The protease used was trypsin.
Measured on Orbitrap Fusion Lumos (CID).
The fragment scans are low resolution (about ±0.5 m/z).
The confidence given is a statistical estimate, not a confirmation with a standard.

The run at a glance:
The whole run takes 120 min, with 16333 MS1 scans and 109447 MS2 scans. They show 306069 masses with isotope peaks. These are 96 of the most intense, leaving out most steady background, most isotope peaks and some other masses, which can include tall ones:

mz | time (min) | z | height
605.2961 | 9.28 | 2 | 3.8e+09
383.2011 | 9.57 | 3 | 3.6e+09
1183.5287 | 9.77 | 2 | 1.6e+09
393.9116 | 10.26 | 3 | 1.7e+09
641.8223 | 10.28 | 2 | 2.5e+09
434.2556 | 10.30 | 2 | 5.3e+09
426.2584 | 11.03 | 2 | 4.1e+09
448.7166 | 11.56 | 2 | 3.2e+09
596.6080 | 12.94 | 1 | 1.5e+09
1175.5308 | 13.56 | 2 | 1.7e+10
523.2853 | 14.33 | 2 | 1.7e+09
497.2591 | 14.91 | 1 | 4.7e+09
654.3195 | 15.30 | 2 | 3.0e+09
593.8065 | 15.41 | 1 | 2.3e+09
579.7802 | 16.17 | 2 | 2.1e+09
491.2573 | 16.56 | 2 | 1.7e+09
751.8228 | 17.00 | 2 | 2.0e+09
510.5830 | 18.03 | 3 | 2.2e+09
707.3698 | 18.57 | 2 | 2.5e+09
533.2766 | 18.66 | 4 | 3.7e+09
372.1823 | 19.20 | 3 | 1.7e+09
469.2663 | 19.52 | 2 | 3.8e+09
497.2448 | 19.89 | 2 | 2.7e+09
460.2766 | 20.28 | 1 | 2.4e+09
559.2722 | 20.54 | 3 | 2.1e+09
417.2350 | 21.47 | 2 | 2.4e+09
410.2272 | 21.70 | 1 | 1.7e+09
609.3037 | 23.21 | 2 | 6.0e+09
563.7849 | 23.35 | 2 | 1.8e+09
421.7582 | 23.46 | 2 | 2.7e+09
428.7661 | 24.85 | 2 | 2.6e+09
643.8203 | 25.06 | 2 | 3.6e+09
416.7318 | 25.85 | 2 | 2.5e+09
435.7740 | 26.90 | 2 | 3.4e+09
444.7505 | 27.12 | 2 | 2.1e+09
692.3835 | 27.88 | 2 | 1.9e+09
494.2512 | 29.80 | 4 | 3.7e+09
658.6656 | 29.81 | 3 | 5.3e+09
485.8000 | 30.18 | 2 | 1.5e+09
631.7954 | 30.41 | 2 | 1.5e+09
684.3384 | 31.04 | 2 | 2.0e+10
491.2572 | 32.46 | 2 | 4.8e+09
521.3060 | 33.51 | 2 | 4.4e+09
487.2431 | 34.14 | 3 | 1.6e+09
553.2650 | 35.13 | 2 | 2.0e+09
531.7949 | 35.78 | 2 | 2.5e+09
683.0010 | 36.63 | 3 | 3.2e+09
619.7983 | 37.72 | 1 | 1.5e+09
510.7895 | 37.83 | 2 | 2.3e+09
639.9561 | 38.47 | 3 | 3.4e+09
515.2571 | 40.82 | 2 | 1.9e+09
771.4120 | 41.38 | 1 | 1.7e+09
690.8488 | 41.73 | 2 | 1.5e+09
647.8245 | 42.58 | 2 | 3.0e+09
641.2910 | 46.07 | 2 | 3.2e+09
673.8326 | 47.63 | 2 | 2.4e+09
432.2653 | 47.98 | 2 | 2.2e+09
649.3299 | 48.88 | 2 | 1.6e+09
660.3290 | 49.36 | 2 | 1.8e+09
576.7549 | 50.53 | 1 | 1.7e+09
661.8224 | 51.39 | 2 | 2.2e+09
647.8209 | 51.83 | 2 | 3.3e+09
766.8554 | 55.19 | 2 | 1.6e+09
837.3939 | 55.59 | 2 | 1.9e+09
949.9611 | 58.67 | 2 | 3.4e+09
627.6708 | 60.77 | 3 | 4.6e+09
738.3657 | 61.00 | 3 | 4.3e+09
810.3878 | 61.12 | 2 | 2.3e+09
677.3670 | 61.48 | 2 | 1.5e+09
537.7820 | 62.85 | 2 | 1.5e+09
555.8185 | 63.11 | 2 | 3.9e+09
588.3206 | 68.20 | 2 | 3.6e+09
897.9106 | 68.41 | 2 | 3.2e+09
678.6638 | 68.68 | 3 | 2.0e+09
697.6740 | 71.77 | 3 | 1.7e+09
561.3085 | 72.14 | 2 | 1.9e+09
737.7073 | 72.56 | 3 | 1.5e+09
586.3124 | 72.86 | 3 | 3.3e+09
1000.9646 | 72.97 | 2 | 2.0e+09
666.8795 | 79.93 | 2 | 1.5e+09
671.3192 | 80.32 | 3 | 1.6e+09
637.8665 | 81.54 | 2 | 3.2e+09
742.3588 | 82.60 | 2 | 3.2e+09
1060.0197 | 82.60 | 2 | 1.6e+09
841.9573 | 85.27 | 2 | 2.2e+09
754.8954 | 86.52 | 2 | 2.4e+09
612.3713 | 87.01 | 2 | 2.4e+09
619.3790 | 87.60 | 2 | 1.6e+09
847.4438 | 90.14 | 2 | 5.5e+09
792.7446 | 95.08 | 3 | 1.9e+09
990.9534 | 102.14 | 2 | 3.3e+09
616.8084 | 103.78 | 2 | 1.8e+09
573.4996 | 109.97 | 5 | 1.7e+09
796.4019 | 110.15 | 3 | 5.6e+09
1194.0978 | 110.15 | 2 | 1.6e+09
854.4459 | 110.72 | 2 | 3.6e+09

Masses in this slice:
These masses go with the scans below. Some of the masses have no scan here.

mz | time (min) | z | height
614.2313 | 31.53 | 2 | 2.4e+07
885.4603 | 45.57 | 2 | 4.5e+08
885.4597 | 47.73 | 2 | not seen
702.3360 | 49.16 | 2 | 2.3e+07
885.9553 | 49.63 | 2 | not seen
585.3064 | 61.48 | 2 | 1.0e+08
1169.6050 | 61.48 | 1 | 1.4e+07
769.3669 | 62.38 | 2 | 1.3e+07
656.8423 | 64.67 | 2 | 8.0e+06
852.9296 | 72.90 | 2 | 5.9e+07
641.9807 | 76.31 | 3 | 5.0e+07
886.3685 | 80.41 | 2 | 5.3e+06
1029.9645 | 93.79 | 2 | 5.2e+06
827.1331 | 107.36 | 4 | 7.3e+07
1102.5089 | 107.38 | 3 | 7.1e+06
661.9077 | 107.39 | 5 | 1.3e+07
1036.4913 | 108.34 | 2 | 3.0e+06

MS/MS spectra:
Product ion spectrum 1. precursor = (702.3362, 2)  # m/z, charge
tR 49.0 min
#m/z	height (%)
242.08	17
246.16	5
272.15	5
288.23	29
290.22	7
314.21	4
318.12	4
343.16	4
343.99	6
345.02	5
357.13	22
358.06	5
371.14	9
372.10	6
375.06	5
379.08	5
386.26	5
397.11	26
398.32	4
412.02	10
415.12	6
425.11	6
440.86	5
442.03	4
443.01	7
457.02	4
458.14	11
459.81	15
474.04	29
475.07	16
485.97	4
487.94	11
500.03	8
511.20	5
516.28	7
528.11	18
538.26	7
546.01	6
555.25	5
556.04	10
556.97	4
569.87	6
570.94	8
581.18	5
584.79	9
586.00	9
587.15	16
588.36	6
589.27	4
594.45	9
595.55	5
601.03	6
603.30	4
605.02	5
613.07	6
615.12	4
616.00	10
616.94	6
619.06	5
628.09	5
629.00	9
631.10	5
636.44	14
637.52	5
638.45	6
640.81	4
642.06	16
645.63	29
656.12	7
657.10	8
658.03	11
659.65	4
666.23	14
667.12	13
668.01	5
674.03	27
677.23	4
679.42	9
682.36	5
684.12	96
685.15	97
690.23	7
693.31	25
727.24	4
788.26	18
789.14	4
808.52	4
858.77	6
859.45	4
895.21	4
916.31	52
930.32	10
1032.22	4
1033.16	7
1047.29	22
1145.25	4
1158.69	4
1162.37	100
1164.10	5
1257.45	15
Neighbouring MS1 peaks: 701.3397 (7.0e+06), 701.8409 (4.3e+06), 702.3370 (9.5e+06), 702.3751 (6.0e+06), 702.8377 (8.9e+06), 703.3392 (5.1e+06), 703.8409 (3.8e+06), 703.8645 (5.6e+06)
Matched peaks: 242.08 is b2; 246.16 is y2; 357.13 is b3; 358.06 is b3 isotope; 474.04 is y3; 487.94 is b4; 528.11 is b5-17; 587.15 is y4; 616.00 is b6; 645.63 is y11^2; 656.12 is y5-18; 674.03 is y5; 693.31 is precursor-18^2; 788.26 is y6; 789.14 is y6 isotope; 916.31 is y8; 930.32 is b9; 1047.29 is y9; 1162.37 is y10; 1257.45 is b11
Top candidate: IQDMGANSIC[Nethylmaleimide]VK
ID confidence: confident, 99%
Competing matches: none

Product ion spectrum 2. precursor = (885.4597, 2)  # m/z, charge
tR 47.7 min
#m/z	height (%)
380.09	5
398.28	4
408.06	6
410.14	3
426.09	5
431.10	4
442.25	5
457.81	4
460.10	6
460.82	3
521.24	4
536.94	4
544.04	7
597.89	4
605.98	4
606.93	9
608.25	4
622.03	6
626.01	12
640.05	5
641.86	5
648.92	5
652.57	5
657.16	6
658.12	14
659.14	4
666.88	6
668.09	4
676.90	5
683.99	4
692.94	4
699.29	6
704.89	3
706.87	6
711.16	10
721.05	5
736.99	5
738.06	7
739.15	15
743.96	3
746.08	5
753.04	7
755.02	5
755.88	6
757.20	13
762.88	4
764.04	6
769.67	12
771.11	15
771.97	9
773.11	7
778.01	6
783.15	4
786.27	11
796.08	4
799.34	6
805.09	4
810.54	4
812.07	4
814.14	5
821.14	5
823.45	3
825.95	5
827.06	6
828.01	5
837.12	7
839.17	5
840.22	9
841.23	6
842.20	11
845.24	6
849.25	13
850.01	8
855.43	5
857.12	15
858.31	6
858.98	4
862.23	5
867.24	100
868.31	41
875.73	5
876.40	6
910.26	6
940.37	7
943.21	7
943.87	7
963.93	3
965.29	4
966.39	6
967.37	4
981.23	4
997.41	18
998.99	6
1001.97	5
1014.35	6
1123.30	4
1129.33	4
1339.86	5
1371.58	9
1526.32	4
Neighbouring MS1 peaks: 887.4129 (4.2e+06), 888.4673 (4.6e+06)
Matched peaks: 431.10 is y3; 544.04 is y4; 658.12 is y5; 659.14 is y5 isotope; 738.06 is b7-18; 739.15 is b7-17; 771.11 is y6; 771.97 is y6 isotope; 827.06 is b8; 842.20 is y7; 910.26 is b9-18; 943.21 is y8; 981.23 is b10-18; 997.41 is y9-17; 1014.35 is y9; 1129.33 is y10; 1371.58 is y12
Top candidate: IGEVNQDATALNIQQR
ID confidence: confident, 99%
Competing matches: none

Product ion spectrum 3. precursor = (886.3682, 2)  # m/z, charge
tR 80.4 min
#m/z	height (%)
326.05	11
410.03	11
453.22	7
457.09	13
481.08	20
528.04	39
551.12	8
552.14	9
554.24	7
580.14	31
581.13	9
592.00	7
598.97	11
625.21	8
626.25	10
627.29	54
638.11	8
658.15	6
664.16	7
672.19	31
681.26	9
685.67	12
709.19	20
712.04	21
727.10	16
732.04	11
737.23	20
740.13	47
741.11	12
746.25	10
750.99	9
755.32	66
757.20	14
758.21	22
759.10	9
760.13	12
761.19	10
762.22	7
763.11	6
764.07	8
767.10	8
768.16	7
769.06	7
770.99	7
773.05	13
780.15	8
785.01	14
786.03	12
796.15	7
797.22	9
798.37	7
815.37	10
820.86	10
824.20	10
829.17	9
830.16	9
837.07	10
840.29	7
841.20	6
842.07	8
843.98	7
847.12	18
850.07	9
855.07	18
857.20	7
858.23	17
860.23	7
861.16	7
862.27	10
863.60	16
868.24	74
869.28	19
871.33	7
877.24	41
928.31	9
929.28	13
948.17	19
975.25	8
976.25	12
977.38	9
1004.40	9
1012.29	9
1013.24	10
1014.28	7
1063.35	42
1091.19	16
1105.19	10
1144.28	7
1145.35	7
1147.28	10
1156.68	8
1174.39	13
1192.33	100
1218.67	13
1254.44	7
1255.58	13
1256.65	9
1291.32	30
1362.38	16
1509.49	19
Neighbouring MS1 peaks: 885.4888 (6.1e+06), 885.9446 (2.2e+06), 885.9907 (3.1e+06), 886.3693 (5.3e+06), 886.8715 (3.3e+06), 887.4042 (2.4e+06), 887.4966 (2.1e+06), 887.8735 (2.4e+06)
Matched peaks: 410.03 is b3; 453.22 is a4; 481.08 is b4; 552.14 is a5; 580.14 is b5; 581.13 is b5 isotope; 681.26 is a6; 709.19 is b6; 732.04 is y4; 755.32 is y11^2; 796.15 is a7; 824.20 is b7; 829.17 is y5-18; 847.12 is y5; 877.24 is precursor-18^2; 948.17 is y6; 1012.29 is a9; 1063.35 is y7; 1192.33 is y8; 1291.32 is y9; 1362.38 is y10; 1509.49 is y11
Top candidate: VYFAVEDTDC[Nethylmaleimide]C[Nethylmaleimide]TR
ID confidence: confident, 99%
Competing matches: none

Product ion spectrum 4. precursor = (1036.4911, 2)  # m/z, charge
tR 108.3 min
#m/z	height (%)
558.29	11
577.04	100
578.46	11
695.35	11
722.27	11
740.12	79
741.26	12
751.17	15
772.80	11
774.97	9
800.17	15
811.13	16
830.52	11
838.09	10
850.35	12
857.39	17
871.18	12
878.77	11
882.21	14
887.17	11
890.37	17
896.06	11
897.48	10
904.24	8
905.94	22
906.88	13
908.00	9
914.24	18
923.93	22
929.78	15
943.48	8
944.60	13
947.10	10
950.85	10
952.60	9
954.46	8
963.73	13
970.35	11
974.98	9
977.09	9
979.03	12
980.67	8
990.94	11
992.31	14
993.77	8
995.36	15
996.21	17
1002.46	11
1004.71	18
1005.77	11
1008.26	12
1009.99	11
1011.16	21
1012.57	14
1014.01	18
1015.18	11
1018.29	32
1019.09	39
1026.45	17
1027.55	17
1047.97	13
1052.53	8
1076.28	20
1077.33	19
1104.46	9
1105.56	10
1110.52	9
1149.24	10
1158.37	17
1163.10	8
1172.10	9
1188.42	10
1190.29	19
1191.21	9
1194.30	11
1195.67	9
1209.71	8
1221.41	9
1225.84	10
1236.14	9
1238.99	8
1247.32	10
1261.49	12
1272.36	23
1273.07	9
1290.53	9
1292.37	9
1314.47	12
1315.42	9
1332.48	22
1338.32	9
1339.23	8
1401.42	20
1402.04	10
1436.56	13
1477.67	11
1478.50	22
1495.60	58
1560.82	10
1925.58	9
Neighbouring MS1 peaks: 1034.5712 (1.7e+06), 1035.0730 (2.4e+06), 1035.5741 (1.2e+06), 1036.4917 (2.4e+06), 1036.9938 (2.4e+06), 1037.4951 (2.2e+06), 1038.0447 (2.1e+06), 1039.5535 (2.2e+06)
Matched peaks: 577.04 is y5; 740.12 is y6; 741.26 is y6 isotope; 800.17 is b7; 811.13 is y7; 857.39 is y15^2; 882.21 is y8; 914.24 is b8; 1011.16 is y9; 1158.37 is y10; 1190.29 is b10; 1191.21 is b10 isotope; 1261.49 is b11; 1272.36 is y11; 1314.47 is b12-18; 1332.48 is b12; 1401.42 is y12; 1495.60 is b13; 1925.58 is b17
Top candidate: AWTAQLENFEAAYPDAFK
ID confidence: confident, 99%
Competing matches: none

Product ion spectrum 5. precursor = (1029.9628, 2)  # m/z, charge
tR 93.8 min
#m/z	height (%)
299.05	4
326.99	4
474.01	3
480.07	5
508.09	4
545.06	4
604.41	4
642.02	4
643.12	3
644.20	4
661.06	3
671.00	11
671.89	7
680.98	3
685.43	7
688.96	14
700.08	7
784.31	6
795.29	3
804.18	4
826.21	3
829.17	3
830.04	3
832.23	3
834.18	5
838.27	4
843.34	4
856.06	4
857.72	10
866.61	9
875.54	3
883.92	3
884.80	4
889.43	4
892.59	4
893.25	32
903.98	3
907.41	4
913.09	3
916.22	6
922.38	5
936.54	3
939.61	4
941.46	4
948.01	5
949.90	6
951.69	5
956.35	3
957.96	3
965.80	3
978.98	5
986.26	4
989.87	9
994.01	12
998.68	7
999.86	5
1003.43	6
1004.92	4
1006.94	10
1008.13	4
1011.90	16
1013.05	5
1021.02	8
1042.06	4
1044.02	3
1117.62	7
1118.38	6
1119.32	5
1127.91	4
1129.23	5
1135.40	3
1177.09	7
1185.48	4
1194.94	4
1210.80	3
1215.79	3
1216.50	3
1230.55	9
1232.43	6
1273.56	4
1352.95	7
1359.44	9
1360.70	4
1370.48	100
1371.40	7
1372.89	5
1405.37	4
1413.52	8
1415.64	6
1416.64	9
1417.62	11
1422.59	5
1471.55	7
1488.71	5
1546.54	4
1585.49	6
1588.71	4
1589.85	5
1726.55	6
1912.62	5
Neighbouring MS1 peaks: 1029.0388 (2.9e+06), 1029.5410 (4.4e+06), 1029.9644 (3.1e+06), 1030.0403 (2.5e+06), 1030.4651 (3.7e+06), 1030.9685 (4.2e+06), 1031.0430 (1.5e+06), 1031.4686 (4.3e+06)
Matched peaks: 299.05 is a2; 326.99 is b2; 474.01 is b3; 480.07 is y3; 671.00 is b5-18; 688.96 is b5; 700.08 is y5; 826.21 is b7-17; 843.34 is b7; 857.72 is y15-18^2; 866.61 is y15^2; 916.22 is y7; 1021.02 is precursor-18^2; 1273.56 is y11; 1359.44 is b12; 1370.48 is y12; 1371.40 is y12 isotope; 1416.64 is b13; 1471.55 is y13; 1585.49 is y14; 1726.55 is b15; 1912.62 is b16
Top candidate: YYFNTPGSVNTDGYFWK
ID confidence: confident, 99%
Competing matches: none

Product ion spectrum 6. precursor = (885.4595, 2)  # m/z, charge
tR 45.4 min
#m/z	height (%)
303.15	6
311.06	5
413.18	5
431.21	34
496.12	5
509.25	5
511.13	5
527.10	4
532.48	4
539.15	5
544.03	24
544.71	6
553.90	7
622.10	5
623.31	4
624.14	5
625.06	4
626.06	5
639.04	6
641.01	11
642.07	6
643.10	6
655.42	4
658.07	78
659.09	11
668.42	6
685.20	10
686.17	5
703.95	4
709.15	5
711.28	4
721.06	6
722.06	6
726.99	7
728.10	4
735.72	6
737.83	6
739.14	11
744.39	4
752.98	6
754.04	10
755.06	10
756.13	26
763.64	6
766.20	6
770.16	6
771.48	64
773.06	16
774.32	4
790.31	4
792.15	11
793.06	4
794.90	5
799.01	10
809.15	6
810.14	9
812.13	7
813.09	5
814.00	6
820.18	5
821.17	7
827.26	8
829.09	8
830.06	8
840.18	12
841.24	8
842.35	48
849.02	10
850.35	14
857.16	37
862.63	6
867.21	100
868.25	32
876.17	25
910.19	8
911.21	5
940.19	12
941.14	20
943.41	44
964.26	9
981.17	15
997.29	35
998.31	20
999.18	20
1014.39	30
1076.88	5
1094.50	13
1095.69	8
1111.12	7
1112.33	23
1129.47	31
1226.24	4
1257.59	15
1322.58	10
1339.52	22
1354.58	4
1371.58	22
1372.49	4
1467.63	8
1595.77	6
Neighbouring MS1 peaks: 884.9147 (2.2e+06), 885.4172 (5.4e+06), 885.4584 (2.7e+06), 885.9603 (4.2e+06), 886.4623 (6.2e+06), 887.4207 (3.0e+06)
Same precursor as scan 2, but 2 min earlier. Recurring here: that scan's y4, y5, y6, y7, y8, y9, y10 and y12.
Matched peaks: 303.15 is y2; 413.18 is y3-18; 431.21 is y3; 496.12 is b5-17; 527.10 is y4-17; 544.03 is y4; 624.14 is b6-17; 641.01 is b6; 642.07 is b6 isotope; 658.07 is y5; 659.09 is y5 isotope; 735.72 is y13^2; 739.14 is b7-17; 756.13 is b7; 771.48 is y6; 809.15 is b8-18; 810.14 is b8-17; 827.26 is b8; 829.09 is y15^2; 842.35 is y7; 876.17 is precursor-18^2; 910.19 is b9-18; 943.41 is y8; 999.18 is b10; 1014.39 is y9; 1094.50 is b11-18; 1095.69 is b11-18 isotope; 1112.33 is b11; 1129.47 is y10; 1257.59 is y11; 1322.58 is b13-17; 1339.52 is b13; 1354.58 is y12-17; 1371.58 is y12; 1372.49 is y12 isotope; 1467.63 is b14; 1595.77 is b15
Top candidate: IGEVNQDATALNIQQR
ID confidence: confident, 99%
Competing matches: none

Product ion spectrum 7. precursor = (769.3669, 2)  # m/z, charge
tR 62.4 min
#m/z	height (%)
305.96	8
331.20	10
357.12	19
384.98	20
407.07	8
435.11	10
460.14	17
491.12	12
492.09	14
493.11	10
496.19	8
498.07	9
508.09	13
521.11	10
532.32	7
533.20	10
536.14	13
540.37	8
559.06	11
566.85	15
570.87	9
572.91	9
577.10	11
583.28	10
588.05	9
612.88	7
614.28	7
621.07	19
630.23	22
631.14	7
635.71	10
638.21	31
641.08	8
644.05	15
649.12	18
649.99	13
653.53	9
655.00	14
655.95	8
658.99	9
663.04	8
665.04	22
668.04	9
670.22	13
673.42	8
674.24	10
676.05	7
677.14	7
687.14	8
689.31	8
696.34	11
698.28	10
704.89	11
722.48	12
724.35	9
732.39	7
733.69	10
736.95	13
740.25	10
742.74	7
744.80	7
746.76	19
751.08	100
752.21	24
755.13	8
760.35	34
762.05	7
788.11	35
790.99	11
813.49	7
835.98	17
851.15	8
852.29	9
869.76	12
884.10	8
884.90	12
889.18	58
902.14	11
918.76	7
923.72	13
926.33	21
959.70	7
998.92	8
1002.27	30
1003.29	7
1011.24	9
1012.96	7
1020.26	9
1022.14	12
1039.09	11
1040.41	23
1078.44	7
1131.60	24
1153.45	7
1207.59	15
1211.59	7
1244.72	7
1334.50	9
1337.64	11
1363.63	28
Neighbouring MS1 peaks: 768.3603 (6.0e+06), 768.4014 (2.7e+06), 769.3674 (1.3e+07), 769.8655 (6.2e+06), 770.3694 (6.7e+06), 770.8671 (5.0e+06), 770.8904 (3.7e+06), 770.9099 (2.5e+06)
Matched peaks: 331.20 is y3; 407.07 is b3; 460.14 is y4; 508.09 is a4; 536.14 is b4; 559.06 is y5; 630.23 is y11^2; 649.12 is b5; 674.24 is y6; 732.39 is b6-18; 760.35 is precursor-18^2; 788.11 is y7; 889.18 is y8; 1002.27 is y9; 1003.29 is y9 isotope; 1078.44 is b9; 1131.60 is y10; 1207.59 is b10; 1363.63 is b12
Top candidate: MFQEITNDVEGVR
ID confidence: confident, 99%
Competing matches: none

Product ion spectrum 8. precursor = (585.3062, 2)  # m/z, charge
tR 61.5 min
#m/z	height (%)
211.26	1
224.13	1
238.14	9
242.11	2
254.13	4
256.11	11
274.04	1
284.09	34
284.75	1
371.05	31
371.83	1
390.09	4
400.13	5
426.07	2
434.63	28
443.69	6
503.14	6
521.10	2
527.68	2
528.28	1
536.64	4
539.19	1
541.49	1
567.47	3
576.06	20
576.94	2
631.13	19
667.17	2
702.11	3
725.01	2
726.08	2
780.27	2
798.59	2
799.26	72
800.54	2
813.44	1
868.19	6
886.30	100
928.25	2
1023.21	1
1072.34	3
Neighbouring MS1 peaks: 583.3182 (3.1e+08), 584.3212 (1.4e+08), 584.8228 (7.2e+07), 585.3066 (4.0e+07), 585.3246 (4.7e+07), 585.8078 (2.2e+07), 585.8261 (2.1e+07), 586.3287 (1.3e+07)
Matched peaks: 256.11 is a2; 284.09 is b2; 371.05 is b3; 390.09 is y3; 400.13 is y7^2; 434.63 is y8-18^2; 443.69 is y8^2; 503.14 is y4; 521.10 is b5-18; 536.64 is y9^2; 576.06 is precursor-18^2; 631.13 is y5; 667.17 is b6; 702.11 is y6; 780.27 is b7; 799.26 is y7; 868.19 is y8-18; 886.30 is y8; 1072.34 is y9
Top candidate: PWSPAQINTR
ID confidence: confident, 99%
Competing matches: none

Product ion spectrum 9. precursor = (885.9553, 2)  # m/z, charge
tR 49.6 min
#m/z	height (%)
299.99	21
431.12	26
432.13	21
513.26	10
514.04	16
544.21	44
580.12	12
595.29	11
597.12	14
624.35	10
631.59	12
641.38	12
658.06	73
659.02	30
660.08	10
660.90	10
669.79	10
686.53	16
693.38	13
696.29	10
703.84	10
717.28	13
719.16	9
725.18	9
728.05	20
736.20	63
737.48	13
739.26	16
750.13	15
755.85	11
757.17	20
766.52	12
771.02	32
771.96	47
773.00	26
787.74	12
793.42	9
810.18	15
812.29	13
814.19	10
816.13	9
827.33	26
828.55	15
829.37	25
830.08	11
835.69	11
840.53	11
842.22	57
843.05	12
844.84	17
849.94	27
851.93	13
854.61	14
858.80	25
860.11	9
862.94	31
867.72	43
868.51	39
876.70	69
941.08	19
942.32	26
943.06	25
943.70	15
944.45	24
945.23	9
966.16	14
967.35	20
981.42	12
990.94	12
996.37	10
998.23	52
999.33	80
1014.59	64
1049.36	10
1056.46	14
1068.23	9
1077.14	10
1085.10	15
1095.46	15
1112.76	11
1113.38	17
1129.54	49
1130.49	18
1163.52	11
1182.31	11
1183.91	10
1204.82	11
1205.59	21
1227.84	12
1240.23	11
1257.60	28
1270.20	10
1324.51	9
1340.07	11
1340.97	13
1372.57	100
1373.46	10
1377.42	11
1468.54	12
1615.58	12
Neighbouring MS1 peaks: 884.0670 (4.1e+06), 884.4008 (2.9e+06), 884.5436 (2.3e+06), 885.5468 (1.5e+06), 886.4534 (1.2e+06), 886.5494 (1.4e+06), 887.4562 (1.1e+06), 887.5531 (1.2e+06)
Relative to scan 2, the neutral mass is about 0.99 Da heavier. Shared peaks include scan 2's y3, y4, y5, y7, y9 and y10.
Matched peaks: 299.99 is b3; 431.12 is y3; 514.04 is b5; 544.21 is y4; 658.06 is y5; 659.02 is y5 isotope; 736.20 is y13^2; 739.26 is b7-18; 757.17 is b7; 810.18 is b8-18; 829.37 is y15^2; 842.22 is y7; 843.05 is y7 isotope; 876.70 is precursor-18^2; 1014.59 is y9; 1095.46 is b11-18; 1113.38 is b11; 1129.54 is y10; 1130.49 is y10 isotope; 1257.60 is y11; 1372.57 is y12; 1373.46 is y12 isotope; 1468.54 is b14
Top candidate: IGEVN[Deamidated]QDATALNIQQR
ID confidence: probable, 85%
Competing matches: IGEVNQ[Deamidated]DATALNIQQR - unlikely, 5%
Positional isomers that this scan does not fully resolve.

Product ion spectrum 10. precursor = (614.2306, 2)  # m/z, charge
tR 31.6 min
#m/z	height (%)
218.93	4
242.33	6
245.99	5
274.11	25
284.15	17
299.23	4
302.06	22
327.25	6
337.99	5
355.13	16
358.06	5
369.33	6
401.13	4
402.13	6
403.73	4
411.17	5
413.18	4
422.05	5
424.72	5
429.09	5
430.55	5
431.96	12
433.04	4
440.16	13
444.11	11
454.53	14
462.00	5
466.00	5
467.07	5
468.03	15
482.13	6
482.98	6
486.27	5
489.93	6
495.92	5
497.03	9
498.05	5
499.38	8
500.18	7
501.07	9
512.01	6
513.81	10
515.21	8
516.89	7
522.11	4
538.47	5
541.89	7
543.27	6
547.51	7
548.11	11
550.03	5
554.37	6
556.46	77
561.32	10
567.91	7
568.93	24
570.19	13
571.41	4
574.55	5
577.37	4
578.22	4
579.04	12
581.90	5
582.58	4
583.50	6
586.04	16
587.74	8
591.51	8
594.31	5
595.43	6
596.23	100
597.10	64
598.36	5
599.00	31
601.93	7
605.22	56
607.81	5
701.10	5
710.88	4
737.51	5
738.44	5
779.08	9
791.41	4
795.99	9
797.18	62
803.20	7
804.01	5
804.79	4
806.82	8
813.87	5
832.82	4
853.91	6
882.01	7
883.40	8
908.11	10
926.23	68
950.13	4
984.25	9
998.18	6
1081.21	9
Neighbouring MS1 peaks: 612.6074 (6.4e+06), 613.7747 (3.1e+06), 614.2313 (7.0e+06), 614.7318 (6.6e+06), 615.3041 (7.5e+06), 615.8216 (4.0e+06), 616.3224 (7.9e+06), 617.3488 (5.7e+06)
Matched peaks: 274.11 is a2; 284.15 is b2-18; 302.06 is b2; 431.96 is y3; 433.04 is y3 isotope; 454.53 is y6-18^2; 556.46 is y7^2; 605.22 is precursor-18^2; 797.18 is y5; 926.23 is y6; 1081.21 is b7
Top candidate: DWEC[Nethylmaleimide]HC[Nethylmaleimide]GK
ID confidence: confident, 99%
Competing matches: none

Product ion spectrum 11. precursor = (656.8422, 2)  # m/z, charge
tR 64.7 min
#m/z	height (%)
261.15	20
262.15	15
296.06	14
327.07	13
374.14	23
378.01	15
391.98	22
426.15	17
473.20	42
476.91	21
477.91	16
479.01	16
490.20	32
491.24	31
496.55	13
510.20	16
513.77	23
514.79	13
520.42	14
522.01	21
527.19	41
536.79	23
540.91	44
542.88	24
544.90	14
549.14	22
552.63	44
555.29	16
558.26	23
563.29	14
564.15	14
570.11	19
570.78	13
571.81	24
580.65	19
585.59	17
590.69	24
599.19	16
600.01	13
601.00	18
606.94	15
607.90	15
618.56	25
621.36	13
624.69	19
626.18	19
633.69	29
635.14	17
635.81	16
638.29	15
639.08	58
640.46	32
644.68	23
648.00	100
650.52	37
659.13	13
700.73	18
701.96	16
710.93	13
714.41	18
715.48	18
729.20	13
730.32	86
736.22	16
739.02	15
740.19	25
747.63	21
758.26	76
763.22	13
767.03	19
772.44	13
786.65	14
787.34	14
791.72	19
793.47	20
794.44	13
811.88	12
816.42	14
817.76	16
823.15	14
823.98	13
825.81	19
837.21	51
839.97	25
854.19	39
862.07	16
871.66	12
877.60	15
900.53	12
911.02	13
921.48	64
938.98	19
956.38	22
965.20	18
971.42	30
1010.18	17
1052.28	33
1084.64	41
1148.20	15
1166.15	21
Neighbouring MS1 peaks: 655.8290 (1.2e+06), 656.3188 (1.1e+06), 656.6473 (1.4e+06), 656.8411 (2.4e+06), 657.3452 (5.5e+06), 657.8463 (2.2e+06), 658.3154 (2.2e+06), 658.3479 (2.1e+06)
Matched peaks: 261.15 is y2; 374.14 is y3 or b3-18; 391.98 is b3; 473.20 is y4; 555.29 is b4; 648.00 is precursor-18^2; 659.13 is y6; 758.26 is y7; 921.48 is y8; 1052.28 is b9; 1084.64 is y9
Top candidate: LDYYVGEVLNK
ID confidence: confident, 99%
Competing matches: none

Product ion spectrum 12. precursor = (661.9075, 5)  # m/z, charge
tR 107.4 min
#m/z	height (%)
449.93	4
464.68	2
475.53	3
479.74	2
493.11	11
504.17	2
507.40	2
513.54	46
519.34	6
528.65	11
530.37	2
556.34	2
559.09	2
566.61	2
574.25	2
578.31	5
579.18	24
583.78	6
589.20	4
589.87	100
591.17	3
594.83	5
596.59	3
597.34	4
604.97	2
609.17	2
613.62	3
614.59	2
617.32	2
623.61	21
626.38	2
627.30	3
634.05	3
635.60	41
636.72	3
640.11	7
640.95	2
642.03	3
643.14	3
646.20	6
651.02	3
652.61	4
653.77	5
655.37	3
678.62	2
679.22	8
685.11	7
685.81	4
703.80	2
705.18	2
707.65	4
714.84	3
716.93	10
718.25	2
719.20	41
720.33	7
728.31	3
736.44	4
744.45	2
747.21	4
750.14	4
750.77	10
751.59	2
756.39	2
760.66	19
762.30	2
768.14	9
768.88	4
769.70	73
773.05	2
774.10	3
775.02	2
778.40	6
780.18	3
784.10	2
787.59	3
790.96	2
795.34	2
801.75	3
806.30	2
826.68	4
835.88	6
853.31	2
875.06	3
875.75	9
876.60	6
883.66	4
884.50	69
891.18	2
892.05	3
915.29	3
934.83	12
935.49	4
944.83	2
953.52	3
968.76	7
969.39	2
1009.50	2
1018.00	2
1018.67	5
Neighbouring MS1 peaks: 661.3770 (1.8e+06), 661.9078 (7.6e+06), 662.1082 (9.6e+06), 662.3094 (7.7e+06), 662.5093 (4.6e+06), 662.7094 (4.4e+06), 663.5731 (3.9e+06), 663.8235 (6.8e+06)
Matched peaks: 493.11 is y8^2; 513.54 is b14^3; 528.65 is y9^2; 579.18 is y10^2; 589.87 is y15^3; 623.61 is y16^3; 719.20 is b13^2; 750.77 is b20^3; 769.70 is b14^2; 884.50 is y15^2; 934.83 is y16^2
Top candidate: DGSFHHTC[Nethylmaleimide]GGSLITPDWVLTAGHC[Nethylmaleimide]ISTSR
ID confidence: confident, 99%
Competing matches: none

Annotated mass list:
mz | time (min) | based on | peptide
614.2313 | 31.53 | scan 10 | DWEC[Nethylmaleimide]HC[Nethylmaleimide]GK
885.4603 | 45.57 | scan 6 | IGEVNQDATALNIQQR
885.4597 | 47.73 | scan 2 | IGEVNQDATALNIQQR
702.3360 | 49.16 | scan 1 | IQDMGANSIC[Nethylmaleimide]VK
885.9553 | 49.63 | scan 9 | IGEVN[Deamidated]QDATALNIQQR (site uncertain)
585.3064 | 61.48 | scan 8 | PWSPAQINTR
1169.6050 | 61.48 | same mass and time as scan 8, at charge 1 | PWSPAQINTR
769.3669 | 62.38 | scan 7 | MFQEITNDVEGVR
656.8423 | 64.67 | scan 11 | LDYYVGEVLNK
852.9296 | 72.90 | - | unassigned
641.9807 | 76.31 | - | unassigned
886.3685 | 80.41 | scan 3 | VYFAVEDTDC[Nethylmaleimide]C[Nethylmaleimide]TR
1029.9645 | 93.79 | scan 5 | YYFNTPGSVNTDGYFWK
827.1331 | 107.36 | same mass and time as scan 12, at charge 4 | DGSFHHTC[Nethylmaleimide]GGSLITPDWVLTAGHC[Nethylmaleimide]ISTSR
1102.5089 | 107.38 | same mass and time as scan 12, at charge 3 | DGSFHHTC[Nethylmaleimide]GGSLITPDWVLTAGHC[Nethylmaleimide]ISTSR
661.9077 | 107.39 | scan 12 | DGSFHHTC[Nethylmaleimide]GGSLITPDWVLTAGHC[Nethylmaleimide]ISTSR
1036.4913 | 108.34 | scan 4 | AWTAQLENFEAAYPDAFK